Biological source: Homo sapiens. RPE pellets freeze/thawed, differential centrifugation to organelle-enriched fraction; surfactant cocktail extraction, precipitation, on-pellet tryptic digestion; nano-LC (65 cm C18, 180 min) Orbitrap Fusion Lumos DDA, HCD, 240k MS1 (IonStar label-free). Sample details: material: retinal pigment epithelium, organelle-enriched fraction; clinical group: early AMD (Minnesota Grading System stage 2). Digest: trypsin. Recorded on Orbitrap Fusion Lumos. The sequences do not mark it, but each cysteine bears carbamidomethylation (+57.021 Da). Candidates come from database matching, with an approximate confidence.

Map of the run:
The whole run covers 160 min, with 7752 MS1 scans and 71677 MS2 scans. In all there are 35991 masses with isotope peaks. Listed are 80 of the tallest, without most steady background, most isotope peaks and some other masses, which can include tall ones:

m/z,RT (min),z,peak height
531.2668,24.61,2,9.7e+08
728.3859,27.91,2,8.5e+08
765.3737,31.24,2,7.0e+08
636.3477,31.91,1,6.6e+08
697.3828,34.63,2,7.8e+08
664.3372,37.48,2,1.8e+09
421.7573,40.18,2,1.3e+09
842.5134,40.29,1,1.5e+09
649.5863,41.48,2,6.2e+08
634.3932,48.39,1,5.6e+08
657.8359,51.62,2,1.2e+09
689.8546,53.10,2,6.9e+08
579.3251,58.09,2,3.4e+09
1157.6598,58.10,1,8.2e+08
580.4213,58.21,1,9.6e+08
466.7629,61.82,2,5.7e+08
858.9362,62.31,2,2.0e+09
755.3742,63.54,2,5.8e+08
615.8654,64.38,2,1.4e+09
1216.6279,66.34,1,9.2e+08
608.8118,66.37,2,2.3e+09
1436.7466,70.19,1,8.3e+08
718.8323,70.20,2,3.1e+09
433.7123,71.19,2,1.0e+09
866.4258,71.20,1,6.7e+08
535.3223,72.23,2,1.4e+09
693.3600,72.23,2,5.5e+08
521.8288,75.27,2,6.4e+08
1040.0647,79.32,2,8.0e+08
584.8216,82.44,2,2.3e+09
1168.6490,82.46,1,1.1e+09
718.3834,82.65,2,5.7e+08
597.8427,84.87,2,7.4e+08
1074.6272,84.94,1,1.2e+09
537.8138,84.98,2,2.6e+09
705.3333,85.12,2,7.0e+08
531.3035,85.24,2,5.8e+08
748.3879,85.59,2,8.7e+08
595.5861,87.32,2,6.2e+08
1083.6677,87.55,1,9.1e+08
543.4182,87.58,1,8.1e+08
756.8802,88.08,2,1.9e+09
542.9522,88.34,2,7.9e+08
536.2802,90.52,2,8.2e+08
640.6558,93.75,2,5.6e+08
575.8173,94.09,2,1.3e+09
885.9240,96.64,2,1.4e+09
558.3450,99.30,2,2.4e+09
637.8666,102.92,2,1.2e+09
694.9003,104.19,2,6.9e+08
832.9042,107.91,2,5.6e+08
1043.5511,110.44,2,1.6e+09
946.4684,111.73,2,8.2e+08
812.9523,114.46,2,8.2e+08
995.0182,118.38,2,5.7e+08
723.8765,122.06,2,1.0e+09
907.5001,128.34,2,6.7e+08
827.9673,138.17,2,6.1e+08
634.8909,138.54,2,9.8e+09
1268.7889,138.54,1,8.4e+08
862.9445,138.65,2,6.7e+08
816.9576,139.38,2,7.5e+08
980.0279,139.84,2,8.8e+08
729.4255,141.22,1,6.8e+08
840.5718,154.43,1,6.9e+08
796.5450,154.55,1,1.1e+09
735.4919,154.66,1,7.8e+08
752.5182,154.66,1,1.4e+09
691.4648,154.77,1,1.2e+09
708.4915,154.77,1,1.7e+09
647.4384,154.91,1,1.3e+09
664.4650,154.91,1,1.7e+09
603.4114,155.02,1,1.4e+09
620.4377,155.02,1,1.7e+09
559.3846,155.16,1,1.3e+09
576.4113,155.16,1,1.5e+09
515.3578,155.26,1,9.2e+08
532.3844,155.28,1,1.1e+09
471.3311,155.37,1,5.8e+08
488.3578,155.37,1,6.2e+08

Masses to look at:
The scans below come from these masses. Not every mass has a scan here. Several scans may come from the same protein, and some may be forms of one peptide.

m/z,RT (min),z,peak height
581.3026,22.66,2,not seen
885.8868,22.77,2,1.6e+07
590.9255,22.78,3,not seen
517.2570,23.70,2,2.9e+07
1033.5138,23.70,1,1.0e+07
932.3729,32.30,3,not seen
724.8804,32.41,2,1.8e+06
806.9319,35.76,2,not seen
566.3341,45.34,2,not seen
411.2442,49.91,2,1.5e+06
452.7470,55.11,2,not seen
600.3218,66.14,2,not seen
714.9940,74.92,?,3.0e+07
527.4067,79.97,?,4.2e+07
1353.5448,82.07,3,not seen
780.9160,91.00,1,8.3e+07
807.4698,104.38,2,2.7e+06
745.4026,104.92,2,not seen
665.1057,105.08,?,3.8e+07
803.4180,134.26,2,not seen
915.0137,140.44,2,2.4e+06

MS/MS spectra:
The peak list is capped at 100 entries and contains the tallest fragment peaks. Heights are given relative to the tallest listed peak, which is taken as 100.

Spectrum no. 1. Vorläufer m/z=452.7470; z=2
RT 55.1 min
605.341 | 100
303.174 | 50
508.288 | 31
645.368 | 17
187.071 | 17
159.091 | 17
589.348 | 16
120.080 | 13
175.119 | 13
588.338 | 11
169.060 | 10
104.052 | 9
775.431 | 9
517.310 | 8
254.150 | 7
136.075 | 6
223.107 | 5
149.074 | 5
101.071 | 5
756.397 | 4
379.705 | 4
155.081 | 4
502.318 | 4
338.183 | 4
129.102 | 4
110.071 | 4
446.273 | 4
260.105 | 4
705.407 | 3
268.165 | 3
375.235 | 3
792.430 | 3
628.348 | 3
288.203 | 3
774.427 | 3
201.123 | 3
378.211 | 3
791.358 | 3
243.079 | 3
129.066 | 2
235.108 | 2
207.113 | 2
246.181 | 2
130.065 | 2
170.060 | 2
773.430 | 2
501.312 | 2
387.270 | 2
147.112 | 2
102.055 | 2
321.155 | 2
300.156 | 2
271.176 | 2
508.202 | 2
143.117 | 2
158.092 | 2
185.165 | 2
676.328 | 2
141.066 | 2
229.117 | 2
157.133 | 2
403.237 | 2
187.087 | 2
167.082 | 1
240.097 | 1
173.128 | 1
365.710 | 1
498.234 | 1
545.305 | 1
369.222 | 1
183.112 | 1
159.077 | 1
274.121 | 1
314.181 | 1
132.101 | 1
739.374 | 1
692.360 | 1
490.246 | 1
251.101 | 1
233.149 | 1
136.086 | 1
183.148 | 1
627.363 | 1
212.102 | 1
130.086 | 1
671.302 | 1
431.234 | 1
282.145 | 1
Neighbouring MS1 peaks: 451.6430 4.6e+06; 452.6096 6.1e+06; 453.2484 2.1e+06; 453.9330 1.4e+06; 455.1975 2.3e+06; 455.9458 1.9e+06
Suggested sequence: EGIPGLYR (confidence 99%)
Identified fragments: [(102.055, "a1"), (136.075, "immonium Y"), (155.081, "PG internal"), (158.092, "y1-NH3"), (159.077, "a2"), (169.060, "b2-H2O"), (175.119, "y1"), (187.071, "b2"), (268.165, "GIP internal"), (282.145, "b3-H2O"), (300.156, "b3"), (303.174, "y5(2+)"), (321.155, "y2-NH3"), (338.183, "y2"), (508.288, "y4"), (605.341, "y5")]

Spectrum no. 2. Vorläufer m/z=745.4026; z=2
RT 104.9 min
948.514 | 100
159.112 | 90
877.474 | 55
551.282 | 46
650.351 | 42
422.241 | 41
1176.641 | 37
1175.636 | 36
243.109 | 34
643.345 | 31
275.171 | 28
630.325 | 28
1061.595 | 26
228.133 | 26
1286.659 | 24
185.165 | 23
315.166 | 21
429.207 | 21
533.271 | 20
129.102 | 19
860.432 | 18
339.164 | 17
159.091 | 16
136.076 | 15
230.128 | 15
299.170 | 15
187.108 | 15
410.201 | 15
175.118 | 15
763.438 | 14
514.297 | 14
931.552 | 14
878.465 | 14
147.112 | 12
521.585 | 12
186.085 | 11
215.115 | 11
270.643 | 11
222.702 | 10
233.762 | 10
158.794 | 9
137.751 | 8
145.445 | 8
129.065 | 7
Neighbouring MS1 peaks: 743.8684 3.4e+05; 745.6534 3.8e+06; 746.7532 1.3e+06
Suggested sequence: SVQNLANLVEFGAK (confidence 99%)
Identified fragments: [(129.065, "GA internal"), (129.102, "y1-H2O"), (147.112, "y1"), (159.112, "a2"), (187.108, "b2"), (215.115, "QN-CO internal"), (228.133, "VQ internal"), (243.109, "QN internal"), (275.171, "y3"), (299.170, "NLA internal"), (315.166, "b3"), (422.241, "y4"), (429.207, "b4"), (533.271, "y5-H2O"), (551.282, "y5"), (643.345, "y12-H2O(2+)"), (650.351, "y6"), (763.438, "y7"), (877.474, "y8"), (948.514, "y9"), (1061.595, "y10"), (1175.636, "y11"), (1176.641, "y11 13C"), (1286.659, "y12-NH3")]

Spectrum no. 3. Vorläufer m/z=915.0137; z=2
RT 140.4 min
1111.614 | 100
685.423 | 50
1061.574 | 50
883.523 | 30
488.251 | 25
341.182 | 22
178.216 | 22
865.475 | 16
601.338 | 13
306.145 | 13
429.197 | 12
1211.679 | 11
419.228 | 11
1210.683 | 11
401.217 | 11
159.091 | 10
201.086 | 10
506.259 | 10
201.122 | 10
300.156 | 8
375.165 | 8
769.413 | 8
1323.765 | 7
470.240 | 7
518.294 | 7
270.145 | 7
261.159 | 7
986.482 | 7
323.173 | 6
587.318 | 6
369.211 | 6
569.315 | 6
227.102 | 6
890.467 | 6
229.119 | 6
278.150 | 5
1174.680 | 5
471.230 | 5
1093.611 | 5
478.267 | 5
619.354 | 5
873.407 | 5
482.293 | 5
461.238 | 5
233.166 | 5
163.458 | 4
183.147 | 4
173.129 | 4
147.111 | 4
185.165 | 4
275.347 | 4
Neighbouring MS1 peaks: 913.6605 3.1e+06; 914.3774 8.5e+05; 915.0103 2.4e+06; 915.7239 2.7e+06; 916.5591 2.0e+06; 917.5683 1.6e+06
Suggested sequence: IFLHEKLESLLLCTL (confidence 50%)
Identified fragments: [(233.166, "a2"), (261.159, "b2"), (375.165, "y3-H2O"), (488.251, "y4-H2O"), (506.259, "y4"), (601.338, "y5-H2O"), (619.354, "y5"), (1061.574, "y9"), (1210.683, "b10"), (1211.679, "b10 13C"), (1323.765, "b11")]

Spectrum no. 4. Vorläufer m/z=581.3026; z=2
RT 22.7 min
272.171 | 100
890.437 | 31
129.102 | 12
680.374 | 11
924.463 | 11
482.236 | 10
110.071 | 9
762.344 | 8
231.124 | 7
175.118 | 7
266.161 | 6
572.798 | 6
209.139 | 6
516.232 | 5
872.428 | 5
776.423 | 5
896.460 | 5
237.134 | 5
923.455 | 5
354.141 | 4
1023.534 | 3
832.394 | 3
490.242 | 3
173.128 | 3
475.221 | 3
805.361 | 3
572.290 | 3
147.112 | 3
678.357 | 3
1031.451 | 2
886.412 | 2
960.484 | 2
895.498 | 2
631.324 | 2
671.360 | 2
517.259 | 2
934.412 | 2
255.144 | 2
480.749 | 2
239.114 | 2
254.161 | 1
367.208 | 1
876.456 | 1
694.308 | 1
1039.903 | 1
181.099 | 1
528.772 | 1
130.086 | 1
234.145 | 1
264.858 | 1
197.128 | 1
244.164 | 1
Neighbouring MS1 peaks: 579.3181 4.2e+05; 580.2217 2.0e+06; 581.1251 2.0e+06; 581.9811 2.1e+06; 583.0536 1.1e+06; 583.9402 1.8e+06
Suggested sequence: KHTDPVPDPR (confidence 99%)
Identified fragments: [(110.071, "immonium H"), (175.118, "y1"), (197.128, "PV internal"), (239.114, "HT internal"), (254.161, "y2-H2O"), (255.144, "y2-NH3"), (266.161, "b2"), (272.171, "y2"), (354.141, "HTD internal"), (367.208, "b3"), (482.236, "b4"), (517.259, "y9(2+)"), (572.798, "precursor-NH3(2+)"), (678.357, "b6"), (680.374, "y6"), (872.428, "b8-H2O"), (890.437, "b8")]

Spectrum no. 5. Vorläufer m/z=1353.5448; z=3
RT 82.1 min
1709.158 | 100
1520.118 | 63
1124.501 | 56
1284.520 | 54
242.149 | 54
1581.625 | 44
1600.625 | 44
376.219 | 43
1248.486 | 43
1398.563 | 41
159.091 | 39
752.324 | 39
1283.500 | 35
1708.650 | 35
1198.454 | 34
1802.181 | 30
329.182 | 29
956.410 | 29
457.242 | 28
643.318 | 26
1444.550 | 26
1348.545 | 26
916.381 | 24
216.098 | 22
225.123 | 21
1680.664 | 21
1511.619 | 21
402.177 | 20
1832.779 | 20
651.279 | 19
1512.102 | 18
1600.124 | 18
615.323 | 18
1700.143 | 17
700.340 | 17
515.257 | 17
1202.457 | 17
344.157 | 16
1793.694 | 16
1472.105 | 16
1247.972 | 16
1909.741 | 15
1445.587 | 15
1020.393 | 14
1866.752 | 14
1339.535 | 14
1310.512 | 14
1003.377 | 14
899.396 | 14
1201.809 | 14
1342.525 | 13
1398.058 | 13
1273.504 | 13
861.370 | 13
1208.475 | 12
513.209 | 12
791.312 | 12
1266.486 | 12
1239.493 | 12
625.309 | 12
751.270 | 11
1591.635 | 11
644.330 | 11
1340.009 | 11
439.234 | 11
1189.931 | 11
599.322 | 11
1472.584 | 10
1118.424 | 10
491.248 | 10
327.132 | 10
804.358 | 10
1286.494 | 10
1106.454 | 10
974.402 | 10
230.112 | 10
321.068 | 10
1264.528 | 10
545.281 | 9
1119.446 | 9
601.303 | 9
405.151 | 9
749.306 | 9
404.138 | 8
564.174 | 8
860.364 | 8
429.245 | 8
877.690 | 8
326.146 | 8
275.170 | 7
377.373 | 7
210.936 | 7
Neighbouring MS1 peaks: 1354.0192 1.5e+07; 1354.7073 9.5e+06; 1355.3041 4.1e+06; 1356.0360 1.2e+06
Suggested sequence: LQSGAWGCCPFTQAVCCEDHIHCCPAGFTCDTQK (confidence 99%)
Identified fragments: [(159.091, "immonium W"), (216.098, "QS internal"), (225.123, "b2-NH3"), (230.112, "TQ internal"), (242.149, "b2"), (275.170, "y2"), (321.068, "CC internal"), (326.146, "y5(2+)"), (329.182, "b3"), (344.157, "QSGA internal"), (376.219, "y3"), (402.177, "SGAW internal"), (404.138, "WGC internal"), (429.245, "a5"), (439.234, "b5-H2O"), (457.242, "b5"), (491.248, "y4"), (615.323, "a6"), (625.309, "b6-H2O"), (643.318, "b6"), (651.279, "y5"), (700.340, "b7"), (752.324, "y6"), (791.312, "y13(2+)"), (860.364, "b8"), (899.396, "y7"), (916.381, "y15(2+)"), (956.410, "y8"), (1003.377, "b9-NH3"), (1020.393, "b9"), (1118.424, "y18(2+)"), (1124.501, "y10"), (1189.931, "y19-NH3(2+)"), (1198.454, "y19(2+)"), (1239.493, "b21(2+)"), (1247.972, "y20(2+)"), (1264.528, "b11"), (1283.500, "y21(2+)"), (1284.520, "y11"), (1348.545, "b12-NH3"), (1398.058, "y23(2+)"), (1398.563, "y23(2+) 13C"), (1444.550, "y12"), (1511.619, "y25-NH3(2+)"), (1520.118, "y25(2+)"), (1581.625, "y13"), (1591.635, "y26-NH3(2+)"), (1600.124, "y26(2+)"), (1600.625, "y26(2+) 13C"), (1700.143, "y28-NH3(2+)"), (1708.650, "y28(2+)"), (1709.158, "y28(2+) 13C")]

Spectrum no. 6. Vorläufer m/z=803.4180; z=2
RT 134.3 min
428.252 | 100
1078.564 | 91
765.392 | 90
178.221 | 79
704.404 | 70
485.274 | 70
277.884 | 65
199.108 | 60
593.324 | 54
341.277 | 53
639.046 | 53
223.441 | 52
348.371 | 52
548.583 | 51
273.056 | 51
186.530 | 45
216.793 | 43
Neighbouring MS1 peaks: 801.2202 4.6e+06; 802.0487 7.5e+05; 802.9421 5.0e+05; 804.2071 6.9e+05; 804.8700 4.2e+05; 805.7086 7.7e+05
Suggested sequence: TPETVFIFWGPPSK (confidence 90%)
Identified fragments: [(199.108, "b2"), (428.252, "y4"), (485.274, "y5"), (1078.564, "y9")]

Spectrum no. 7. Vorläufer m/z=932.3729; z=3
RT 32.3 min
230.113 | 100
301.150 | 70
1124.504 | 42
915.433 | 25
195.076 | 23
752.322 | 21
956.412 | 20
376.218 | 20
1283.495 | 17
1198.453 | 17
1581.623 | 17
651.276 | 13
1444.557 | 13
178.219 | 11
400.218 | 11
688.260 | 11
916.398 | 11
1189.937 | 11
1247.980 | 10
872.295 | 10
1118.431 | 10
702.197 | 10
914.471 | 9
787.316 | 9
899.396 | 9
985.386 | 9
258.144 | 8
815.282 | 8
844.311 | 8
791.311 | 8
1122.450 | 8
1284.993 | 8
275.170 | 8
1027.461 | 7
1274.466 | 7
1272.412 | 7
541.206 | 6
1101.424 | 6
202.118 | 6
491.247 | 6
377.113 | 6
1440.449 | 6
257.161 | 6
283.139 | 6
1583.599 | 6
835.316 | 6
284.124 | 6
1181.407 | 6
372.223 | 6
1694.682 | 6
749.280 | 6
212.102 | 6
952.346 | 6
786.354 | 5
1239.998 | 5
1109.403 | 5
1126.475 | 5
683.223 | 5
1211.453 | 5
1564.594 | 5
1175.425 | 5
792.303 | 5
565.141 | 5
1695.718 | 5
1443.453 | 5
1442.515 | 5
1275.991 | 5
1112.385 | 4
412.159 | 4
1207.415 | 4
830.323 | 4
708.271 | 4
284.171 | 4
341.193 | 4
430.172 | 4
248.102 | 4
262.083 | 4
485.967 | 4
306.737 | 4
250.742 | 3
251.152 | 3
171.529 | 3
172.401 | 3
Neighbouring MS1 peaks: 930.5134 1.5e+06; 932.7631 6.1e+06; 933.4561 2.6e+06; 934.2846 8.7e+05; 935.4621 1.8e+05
Against scan 5, the neutral mass is about 1263.52 Da lighter. Shared peaks include that scan's y12, y13, y13(2+), y15(2+), y18(2+), y19(2+), y20(2+) and y21(2+).
Suggested sequence: TQAVCCEDHIHCCPAGFTCDTQK (confidence 99%)
Identified fragments: [(202.118, "a2"), (212.102, "b2-H2O"), (230.113, "b2"), (257.161, "y2-H2O"), (258.144, "y2-NH3"), (262.083, "TC internal"), (275.170, "y2"), (283.139, "b3-H2O"), (284.124, "b3-NH3"), (301.150, "b3"), (372.223, "a4"), (376.218, "y3"), (377.113, "TCD internal"), (400.218, "b4"), (491.247, "y4"), (565.141, "CCED internal"), (651.276, "y5"), (752.322, "y6"), (791.311, "y13(2+)"), (899.396, "y7"), (916.398, "y15(2+)"), (956.412, "y8"), (1027.461, "y9"), (1101.424, "b9"), (1118.431, "y18(2+)"), (1124.504, "y10"), (1189.937, "y19-NH3(2+)"), (1198.453, "y19(2+)"), (1247.980, "y20(2+)"), (1283.495, "y21(2+)"), (1444.557, "y12"), (1564.594, "y13-NH3"), (1581.623, "y13"), (1694.682, "y14")]

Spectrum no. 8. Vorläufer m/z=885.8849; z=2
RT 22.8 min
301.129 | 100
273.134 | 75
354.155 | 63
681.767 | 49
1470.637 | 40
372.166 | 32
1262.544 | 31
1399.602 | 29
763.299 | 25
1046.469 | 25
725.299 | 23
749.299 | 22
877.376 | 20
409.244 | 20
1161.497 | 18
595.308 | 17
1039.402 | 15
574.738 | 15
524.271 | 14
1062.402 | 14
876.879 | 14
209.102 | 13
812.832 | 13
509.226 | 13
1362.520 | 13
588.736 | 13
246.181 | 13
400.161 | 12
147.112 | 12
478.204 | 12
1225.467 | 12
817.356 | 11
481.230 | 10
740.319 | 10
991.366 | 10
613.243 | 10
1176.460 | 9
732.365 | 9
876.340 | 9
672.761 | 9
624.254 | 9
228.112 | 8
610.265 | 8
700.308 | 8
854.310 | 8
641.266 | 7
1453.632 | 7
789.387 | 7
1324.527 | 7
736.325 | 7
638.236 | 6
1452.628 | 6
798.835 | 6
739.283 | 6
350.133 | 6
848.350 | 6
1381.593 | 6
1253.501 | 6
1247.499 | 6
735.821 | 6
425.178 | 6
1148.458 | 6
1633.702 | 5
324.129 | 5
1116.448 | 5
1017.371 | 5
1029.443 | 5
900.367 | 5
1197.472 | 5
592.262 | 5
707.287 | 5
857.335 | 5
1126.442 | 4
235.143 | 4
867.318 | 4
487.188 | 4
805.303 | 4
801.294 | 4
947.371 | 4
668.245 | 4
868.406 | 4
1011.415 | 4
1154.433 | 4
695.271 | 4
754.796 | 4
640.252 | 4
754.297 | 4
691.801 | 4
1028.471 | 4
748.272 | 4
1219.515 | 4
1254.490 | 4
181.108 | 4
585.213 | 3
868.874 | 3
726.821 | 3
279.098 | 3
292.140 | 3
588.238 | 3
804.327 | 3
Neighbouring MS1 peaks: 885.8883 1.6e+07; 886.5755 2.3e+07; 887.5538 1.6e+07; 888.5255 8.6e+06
Suggested sequence: HYAHTDCPGHADYVK (confidence 99%)
Identified fragments: [(147.112, "y1"), (181.108, "AH-CO internal"), (209.102, "AH internal"), (246.181, "y2"), (273.134, "a2"), (279.098, "DY internal"), (292.140, "PGH internal"), (301.129, "b2"), (324.129, "HAD internal"), (350.133, "ADY internal"), (354.155, "b3-H2O"), (372.166, "b3"), (409.244, "y3"), (425.178, "AHTD internal"), (478.204, "PGHAD internal"), (481.230, "a4"), (509.226, "b4"), (524.271, "y4"), (588.736, "b10(2+)"), (592.262, "b5-H2O"), (595.308, "y5"), (624.254, "b11(2+)"), (641.266, "PGHADY internal"), (672.761, "b12-H2O(2+)"), (681.767, "b12(2+)"), (700.308, "y12(2+)"), (707.287, "b6-H2O"), (725.299, "b6"), (726.821, "y13-H2O(2+)"), (732.365, "y6"), (735.821, "y13(2+)"), (736.325, "y13(2+) 13C"), (754.297, "b13-H2O(2+)"), (754.796, "b13-H2O(2+) 13C"), (763.299, "b13(2+)"), (789.387, "y7"), (812.832, "b14(2+)"), (817.356, "y14(2+)"), (867.318, "b7-H2O"), (876.879, "precursor-H2O(2+)"), (877.376, "precursor-NH3(2+)"), (1011.415, "a9"), (1029.443, "y9-NH3"), (1039.402, "b9"), (1046.469, "y9"), (1161.497, "y10"), (1176.460, "b10"), (1247.499, "b11"), (1262.544, "y11"), (1362.520, "b12"), (1381.593, "y12-H2O"), (1399.602, "y12"), (1452.628, "y13-H2O"), (1453.632, "y13-H2O 13C"), (1470.637, "y13"), (1633.702, "y14")]

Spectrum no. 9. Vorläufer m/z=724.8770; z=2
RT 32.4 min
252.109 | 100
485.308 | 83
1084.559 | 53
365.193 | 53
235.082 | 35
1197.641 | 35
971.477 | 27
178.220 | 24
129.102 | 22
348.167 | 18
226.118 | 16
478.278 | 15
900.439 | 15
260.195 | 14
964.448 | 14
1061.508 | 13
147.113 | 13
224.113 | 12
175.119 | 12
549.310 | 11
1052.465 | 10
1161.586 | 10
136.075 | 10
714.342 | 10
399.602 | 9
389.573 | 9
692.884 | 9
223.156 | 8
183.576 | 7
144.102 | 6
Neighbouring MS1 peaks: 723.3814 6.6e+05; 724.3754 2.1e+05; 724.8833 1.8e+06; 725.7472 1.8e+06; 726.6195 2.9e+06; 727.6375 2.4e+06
Suggested sequence: NHILAGNEDPQLK (confidence 99%)
Identified fragments: [(129.102, "y1-H2O"), (147.113, "y1"), (224.113, "a2"), (226.118, "PQ internal"), (235.082, "b2-NH3"), (252.109, "b2"), (260.195, "y2"), (348.167, "b3-NH3"), (365.193, "b3"), (478.278, "b4"), (485.308, "y4"), (549.310, "b5"), (900.439, "y8"), (964.448, "b9"), (971.477, "y9"), (1061.508, "b10"), (1084.559, "y10"), (1197.641, "y11")]

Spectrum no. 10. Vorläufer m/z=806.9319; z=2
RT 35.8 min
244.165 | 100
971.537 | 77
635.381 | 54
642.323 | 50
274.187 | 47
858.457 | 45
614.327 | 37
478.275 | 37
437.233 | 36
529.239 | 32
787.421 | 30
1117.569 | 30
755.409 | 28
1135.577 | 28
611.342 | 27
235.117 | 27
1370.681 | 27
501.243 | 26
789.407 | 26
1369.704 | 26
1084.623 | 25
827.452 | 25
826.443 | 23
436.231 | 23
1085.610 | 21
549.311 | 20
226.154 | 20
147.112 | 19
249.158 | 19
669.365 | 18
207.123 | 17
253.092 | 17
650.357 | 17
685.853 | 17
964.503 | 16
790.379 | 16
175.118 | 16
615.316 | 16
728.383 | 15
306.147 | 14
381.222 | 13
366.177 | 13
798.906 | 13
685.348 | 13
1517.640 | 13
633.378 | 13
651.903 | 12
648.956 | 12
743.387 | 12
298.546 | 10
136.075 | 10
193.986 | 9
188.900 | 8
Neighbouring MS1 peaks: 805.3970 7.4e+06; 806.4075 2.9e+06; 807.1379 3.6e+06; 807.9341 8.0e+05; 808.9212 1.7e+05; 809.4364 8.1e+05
Suggested sequence: YLDHLLAHTAPHPK (confidence 99%)
Identified fragments: [(136.075, "immonium Y"), (147.112, "y1"), (207.123, "PH-CO internal"), (226.154, "y2-H2O"), (235.117, "PH internal"), (244.165, "y2"), (249.158, "a2"), (253.092, "DH internal"), (366.177, "LDH internal"), (381.222, "y3"), (478.275, "y4"), (501.243, "a4"), (529.239, "b4"), (549.311, "y5"), (611.342, "y11(2+)"), (614.327, "a5"), (642.323, "b5"), (650.357, "y6"), (685.348, "b12(2+)"), (685.853, "b12(2+) 13C"), (755.409, "b6"), (787.421, "y7"), (826.443, "b7"), (827.452, "b7 13C"), (858.457, "y8"), (971.537, "y9"), (1084.623, "y10"), (1117.569, "b10-H2O"), (1135.577, "b10"), (1369.704, "b12")]

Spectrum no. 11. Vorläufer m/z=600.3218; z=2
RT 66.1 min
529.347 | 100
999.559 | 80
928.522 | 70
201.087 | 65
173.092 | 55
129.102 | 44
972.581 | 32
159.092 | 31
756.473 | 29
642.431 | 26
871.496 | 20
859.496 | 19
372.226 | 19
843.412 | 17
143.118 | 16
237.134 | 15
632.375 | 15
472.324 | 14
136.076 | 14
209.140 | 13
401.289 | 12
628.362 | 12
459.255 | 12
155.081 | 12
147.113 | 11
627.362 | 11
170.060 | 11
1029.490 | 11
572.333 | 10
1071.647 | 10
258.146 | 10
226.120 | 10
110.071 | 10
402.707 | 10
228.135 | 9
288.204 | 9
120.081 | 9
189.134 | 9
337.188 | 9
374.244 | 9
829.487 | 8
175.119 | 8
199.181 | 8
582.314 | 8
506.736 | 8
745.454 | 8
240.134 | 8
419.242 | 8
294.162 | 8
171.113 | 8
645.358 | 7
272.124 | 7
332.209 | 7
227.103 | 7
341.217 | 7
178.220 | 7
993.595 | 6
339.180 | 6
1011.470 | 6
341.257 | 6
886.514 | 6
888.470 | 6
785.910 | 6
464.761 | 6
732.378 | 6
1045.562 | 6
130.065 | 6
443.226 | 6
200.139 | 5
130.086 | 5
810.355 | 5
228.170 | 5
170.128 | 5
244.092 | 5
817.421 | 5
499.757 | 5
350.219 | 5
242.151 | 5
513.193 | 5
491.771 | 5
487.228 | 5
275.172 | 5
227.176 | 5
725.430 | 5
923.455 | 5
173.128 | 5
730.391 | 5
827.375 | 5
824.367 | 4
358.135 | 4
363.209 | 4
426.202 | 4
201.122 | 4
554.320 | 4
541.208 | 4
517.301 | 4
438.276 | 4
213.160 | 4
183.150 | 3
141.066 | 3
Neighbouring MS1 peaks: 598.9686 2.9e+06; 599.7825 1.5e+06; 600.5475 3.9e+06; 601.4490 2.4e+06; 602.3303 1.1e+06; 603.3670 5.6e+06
Suggested sequence: AEAGDNLGALVR[Methyl] (confidence 90%)
Identified fragments: [(143.118, "LG-CO internal"), (171.113, "LG internal"), (173.092, "a2"), (189.134, "y1"), (200.139, "NL-CO internal"), (201.087, "b2"), (213.160, "LV internal"), (228.135, "NL internal"), (242.151, "LGA internal"), (244.092, "AGD internal"), (272.124, "b3"), (288.204, "y2"), (341.217, "GALV internal"), (358.135, "AGDN internal"), (401.289, "y3"), (464.761, "y9(2+)"), (472.324, "y4"), (491.771, "y10-NH3(2+)"), (529.347, "y5"), (642.431, "y6"), (756.473, "y7"), (871.496, "y8"), (928.522, "y9"), (999.559, "y10")]

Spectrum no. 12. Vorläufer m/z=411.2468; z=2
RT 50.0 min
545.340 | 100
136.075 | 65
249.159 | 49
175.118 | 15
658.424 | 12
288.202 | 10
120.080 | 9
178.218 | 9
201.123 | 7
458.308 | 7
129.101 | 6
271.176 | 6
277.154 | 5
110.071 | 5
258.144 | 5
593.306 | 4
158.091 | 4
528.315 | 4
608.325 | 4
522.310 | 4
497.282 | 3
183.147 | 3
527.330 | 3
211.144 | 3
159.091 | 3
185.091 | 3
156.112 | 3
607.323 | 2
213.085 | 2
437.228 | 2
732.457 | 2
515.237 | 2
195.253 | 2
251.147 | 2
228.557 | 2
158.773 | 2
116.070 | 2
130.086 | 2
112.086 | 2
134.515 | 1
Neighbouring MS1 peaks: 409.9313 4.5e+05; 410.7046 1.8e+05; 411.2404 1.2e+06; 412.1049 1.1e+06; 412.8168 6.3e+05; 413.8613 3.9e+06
Suggested sequence: YISGILR (confidence 70%); else YISGLLR (confidence 30%)
Identified fragments (first sequence): [(112.086, "immonium R-NH3"), (136.075, "immonium Y"), (158.091, "y1-NH3"), (175.118, "y1"), (201.123, "IS internal"), (249.159, "a2"), (258.144, "ISG internal"), (271.176, "y2-NH3"), (277.154, "b2"), (288.202, "y2"), (458.308, "y4"), (527.330, "y5-H2O"), (528.315, "y5-NH3"), (545.340, "y5"), (658.424, "y6")]

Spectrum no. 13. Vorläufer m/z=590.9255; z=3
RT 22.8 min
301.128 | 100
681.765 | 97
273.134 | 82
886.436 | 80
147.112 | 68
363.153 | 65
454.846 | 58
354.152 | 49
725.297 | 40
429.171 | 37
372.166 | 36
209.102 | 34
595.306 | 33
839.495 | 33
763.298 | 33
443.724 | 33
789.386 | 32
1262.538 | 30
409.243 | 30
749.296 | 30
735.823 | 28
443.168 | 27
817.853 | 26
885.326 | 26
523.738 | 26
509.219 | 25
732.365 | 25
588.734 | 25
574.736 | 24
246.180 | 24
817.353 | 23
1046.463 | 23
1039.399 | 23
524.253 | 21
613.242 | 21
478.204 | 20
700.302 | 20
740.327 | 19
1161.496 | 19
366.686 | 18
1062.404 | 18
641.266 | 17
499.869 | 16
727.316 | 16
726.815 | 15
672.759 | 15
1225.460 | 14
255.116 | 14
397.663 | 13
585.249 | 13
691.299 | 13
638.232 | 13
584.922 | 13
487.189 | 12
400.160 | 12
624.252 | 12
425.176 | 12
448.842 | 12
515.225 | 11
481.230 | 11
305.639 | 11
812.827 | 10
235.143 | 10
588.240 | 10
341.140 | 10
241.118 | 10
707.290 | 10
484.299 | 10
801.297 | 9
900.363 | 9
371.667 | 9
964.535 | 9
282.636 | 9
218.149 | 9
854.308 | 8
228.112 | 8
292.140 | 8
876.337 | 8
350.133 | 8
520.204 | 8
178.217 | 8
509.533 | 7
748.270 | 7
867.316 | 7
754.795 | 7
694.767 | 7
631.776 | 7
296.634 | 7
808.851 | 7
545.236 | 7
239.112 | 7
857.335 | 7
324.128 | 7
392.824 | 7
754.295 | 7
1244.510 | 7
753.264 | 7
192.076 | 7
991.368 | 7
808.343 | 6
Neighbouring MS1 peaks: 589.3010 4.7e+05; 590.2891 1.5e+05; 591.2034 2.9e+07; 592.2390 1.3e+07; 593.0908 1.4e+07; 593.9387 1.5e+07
Same neutral mass as scan 8, in a different charge state and at about the same time. The peaks in common include that scan's y6, y7, y9, y10, y11, y12(2+), y13(2+) and y14(2+).
Suggested sequence: HYAHTDCPGHADYVK (confidence 99%)
Identified fragments: [(147.112, "y1"), (209.102, "AH internal"), (239.112, "HT internal"), (246.180, "y2"), (255.116, "b4(2+)"), (273.134, "a2"), (292.140, "PGH internal"), (296.634, "b5-H2O(2+)"), (301.128, "b2"), (305.639, "b5(2+)"), (324.128, "HAD internal"), (350.133, "ADY internal"), (354.152, "b3-H2O"), (363.153, "b6(2+)"), (366.686, "y6(2+)"), (372.166, "b3"), (409.243, "y3"), (425.176, "AHTD internal"), (443.168, "b7(2+)"), (443.724, "y8(2+)"), (478.204, "PGHAD internal"), (481.230, "a4"), (487.189, "HADY internal"), (509.219, "b4"), (515.225, "y9-NH3(2+)"), (520.204, "b9(2+)"), (523.738, "y9(2+)"), (545.236, "y14(3+)"), (584.922, "precursor-H2O(3+)"), (585.249, "precursor-NH3(3+)"), (588.734, "b10(2+)"), (595.306, "y5"), (624.252, "b11(2+)"), (631.776, "y11(2+)"), (641.266, "PGHADY internal"), (672.759, "b12-H2O(2+)"), (681.765, "b12(2+)"), (691.299, "y12-H2O(2+)"), (700.302, "y12(2+)"), (707.290, "b6-H2O"), (725.297, "b6"), (726.815, "y13-H2O(2+)"), (727.316, "y13-NH3(2+)"), (732.365, "y6"), (735.823, "y13(2+)"), (754.295, "b13-H2O(2+)"), (754.795, "b13-H2O(2+) 13C"), (763.298, "b13(2+)"), (789.386, "y7"), (808.343, "y14-H2O(2+)"), (808.851, "y14-H2O(2+) 13C"), (812.827, "b14(2+)"), (817.353, "y14(2+)"), (817.853, "y14(2+) 13C"), (857.335, "a7"), (867.316, "b7-H2O"), (885.326, "b7"), (886.436, "y8"), (1039.399, "b9"), (1046.463, "y9"), (1161.496, "y10"), (1262.538, "y11")]

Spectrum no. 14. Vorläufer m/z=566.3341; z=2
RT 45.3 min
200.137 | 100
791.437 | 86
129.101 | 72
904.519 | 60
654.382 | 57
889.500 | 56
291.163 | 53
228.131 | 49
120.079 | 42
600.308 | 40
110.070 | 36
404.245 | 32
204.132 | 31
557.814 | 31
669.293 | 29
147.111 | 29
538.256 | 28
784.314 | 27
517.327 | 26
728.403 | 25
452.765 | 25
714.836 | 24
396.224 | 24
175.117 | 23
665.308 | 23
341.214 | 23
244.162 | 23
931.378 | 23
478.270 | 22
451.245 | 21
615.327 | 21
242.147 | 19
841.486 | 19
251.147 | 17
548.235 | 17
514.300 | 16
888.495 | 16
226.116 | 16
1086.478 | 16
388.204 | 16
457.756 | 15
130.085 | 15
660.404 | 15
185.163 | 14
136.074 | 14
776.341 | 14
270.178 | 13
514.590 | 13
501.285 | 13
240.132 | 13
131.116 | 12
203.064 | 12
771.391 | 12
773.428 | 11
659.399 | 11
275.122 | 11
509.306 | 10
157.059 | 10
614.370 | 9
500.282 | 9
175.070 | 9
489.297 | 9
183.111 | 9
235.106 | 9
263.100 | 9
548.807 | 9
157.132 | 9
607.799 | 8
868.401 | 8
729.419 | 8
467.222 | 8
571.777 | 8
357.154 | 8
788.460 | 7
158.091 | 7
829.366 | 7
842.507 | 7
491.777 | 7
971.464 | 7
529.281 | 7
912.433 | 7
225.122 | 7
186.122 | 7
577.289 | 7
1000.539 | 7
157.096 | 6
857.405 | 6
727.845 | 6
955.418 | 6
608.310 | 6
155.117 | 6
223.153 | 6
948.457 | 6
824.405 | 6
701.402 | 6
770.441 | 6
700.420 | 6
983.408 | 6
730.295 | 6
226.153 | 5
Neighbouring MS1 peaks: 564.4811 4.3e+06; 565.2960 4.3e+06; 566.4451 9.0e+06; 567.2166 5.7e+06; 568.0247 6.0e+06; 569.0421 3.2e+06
Suggested sequence: NLLHHILSGK (confidence 99%)
Identified fragments: [(110.070, "immonium H"), (129.101, "y1-H2O"), (130.085, "y1-NH3"), (147.111, "y1"), (186.122, "y2-H2O"), (200.137, "a2"), (204.132, "y2"), (223.153, "LH-CO internal"), (228.131, "b2"), (251.147, "LH internal"), (275.122, "HH internal"), (291.163, "y3"), (341.214, "b3"), (388.204, "LHH internal"), (396.224, "y7(2+)"), (404.245, "y4"), (452.765, "y8(2+)"), (478.270, "b4"), (501.285, "LLHH internal"), (509.306, "y9(2+)"), (517.327, "y5"), (557.814, "precursor-NH3(2+)"), (615.327, "b5"), (654.382, "y6"), (700.420, "a6"), (728.403, "b6"), (773.428, "y7-H2O"), (791.437, "y7"), (841.486, "b7"), (904.519, "y8")]

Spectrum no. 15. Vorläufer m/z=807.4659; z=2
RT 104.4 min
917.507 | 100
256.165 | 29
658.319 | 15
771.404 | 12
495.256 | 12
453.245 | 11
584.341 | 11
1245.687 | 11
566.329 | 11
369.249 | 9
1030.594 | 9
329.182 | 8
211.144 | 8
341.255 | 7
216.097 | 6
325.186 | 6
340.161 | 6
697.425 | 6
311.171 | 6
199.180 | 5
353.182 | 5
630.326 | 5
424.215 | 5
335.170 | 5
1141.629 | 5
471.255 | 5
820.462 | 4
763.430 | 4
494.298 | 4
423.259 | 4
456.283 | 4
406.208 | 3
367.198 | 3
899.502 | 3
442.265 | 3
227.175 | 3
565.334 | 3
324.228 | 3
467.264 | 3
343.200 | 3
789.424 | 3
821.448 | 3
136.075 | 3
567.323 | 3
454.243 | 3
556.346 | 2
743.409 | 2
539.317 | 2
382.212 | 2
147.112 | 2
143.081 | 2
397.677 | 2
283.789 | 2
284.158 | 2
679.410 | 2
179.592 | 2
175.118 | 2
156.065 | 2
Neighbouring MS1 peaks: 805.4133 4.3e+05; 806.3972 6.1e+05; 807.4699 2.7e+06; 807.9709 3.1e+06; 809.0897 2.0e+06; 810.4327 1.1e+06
Suggested sequence: AALLSQIPGPTAAYIK (confidence 99%)
Identified fragments: [(136.075, "immonium Y"), (143.081, "b2"), (147.112, "y1"), (199.180, "LL-CO internal"), (211.144, "IP internal"), (216.097, "SQ internal"), (227.175, "LL internal"), (256.165, "b3"), (311.171, "LSQ-H2O internal"), (329.182, "LSQ internal"), (341.255, "a4"), (353.182, "PGPT internal"), (369.249, "b4"), (423.259, "y3"), (442.265, "LLSQ internal"), (456.283, "b5"), (494.298, "y4"), (495.256, "PGPTAA internal"), (556.346, "a6"), (565.334, "y5"), (566.329, "b6-H2O"), (567.323, "b6-NH3"), (584.341, "b6"), (679.410, "b7-H2O"), (697.425, "b7"), (763.430, "y7"), (820.462, "y8"), (899.502, "y9-H2O"), (917.507, "y9"), (1030.594, "y10"), (1141.629, "y11-NH3"), (1245.687, "y12")]

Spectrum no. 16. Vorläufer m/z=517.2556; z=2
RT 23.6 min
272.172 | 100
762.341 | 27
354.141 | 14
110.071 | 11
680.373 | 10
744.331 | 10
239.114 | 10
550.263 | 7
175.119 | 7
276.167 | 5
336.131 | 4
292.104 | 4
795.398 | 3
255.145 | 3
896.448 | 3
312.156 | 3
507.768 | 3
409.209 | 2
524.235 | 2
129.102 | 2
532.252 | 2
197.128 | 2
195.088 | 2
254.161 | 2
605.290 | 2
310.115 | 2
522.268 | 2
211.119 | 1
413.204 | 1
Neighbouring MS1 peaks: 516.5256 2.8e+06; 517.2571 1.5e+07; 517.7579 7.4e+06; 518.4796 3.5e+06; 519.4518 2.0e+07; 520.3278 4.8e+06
Relative to scan 4, this peptide measures about 128.09 Da lighter. Recurring here: that scan's y1, y2 and y6. Shifted by that mass: scan 4's b3 to 239.114 (b2 here), b4 to 354.141 (b3 here), b6 to 550.263 (b5 here), b8 to 762.341 (b7 here).
Suggested sequence: HTDPVPDPR (confidence 99%)
Identified fragments: [(110.071, "immonium H"), (175.119, "y1"), (197.128, "PV internal"), (211.119, "a2"), (239.114, "b2"), (254.161, "y2-H2O"), (255.145, "y2-NH3"), (272.172, "y2"), (312.156, "DPV internal"), (336.131, "b3-H2O"), (354.141, "b3"), (409.209, "DPVP internal"), (413.204, "TDPV internal"), (522.268, "a5"), (532.252, "b5-H2O"), (550.263, "b5"), (680.373, "y6"), (744.331, "b7-H2O"), (762.341, "b7"), (795.398, "y7"), (896.448, "y8")]

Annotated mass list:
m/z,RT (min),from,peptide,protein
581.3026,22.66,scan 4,KHTDPVPDPR,ATP2A2
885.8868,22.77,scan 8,HYAHTDCPGHADYVK,TUFM
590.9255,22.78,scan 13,HYAHTDCPGHADYVK,TUFM
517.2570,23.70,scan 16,HTDPVPDPR,ATP2A2
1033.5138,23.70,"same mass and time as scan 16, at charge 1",HTDPVPDPR,ATP2A2
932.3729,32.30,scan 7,TQAVCCEDHIHCCPAGFTCDTQK,GRN
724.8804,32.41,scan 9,NHILAGNEDPQLK,MIOS
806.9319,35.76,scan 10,YLDHLLAHTAPHPK,PHKA1
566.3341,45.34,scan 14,NLLHHILSGK,PHKA1 (or a close relative)
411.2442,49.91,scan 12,YISGILR (I or L uncertain),PHKA1 (or a close relative)
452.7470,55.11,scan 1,EGIPGLYR,SLC25A24
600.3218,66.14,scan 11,AEAGDNLGALVR[Methyl],TUFM
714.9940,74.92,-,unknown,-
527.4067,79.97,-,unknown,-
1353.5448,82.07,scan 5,LQSGAWGCCPFTQAVCCEDHIHCCPAGFTCDTQK,GRN
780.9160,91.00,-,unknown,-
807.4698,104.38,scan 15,AALLSQIPGPTAAYIK,PPFIBP2
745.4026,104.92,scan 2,SVQNLANLVEFGAK,RASA1
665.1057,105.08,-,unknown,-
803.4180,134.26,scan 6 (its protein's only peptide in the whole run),TPETVFIFWGPPSK,ST6GALNAC6 (rests on one peptide)
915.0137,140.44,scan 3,IFLHEKLESLLLCTL (only a guess),"RASA1, if the peptide is right"

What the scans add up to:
- Scans 4 and 16: 2 peptides of Sarcoplasmic/endoplasmic reticulum calcium ATPase 2 (ATP2A2, P16615). These scans cover residues 189-198 of its 1042 residues.
- Scans 5 and 7: 2 peptides of Progranulin (GRN, P28799). These scans cover residues 299-332 of its 593 residues.
- Scans 8, 11 and 13: 2 peptides of Elongation factor Tu, mitochondrial (TUFM, P49411). These scans cover residues 124-138 and 319-330 of its 455 residues.
- Scans 10, 12 and 14: 3 peptides of Phosphorylase b kinase regulatory subunit alpha, skeletal muscle isoform (PHKA1, P46020). These scans cover residues 663-676, 828-834 and 956-965 of its 1223 residues. 2 of the peptides could also come from a close relative.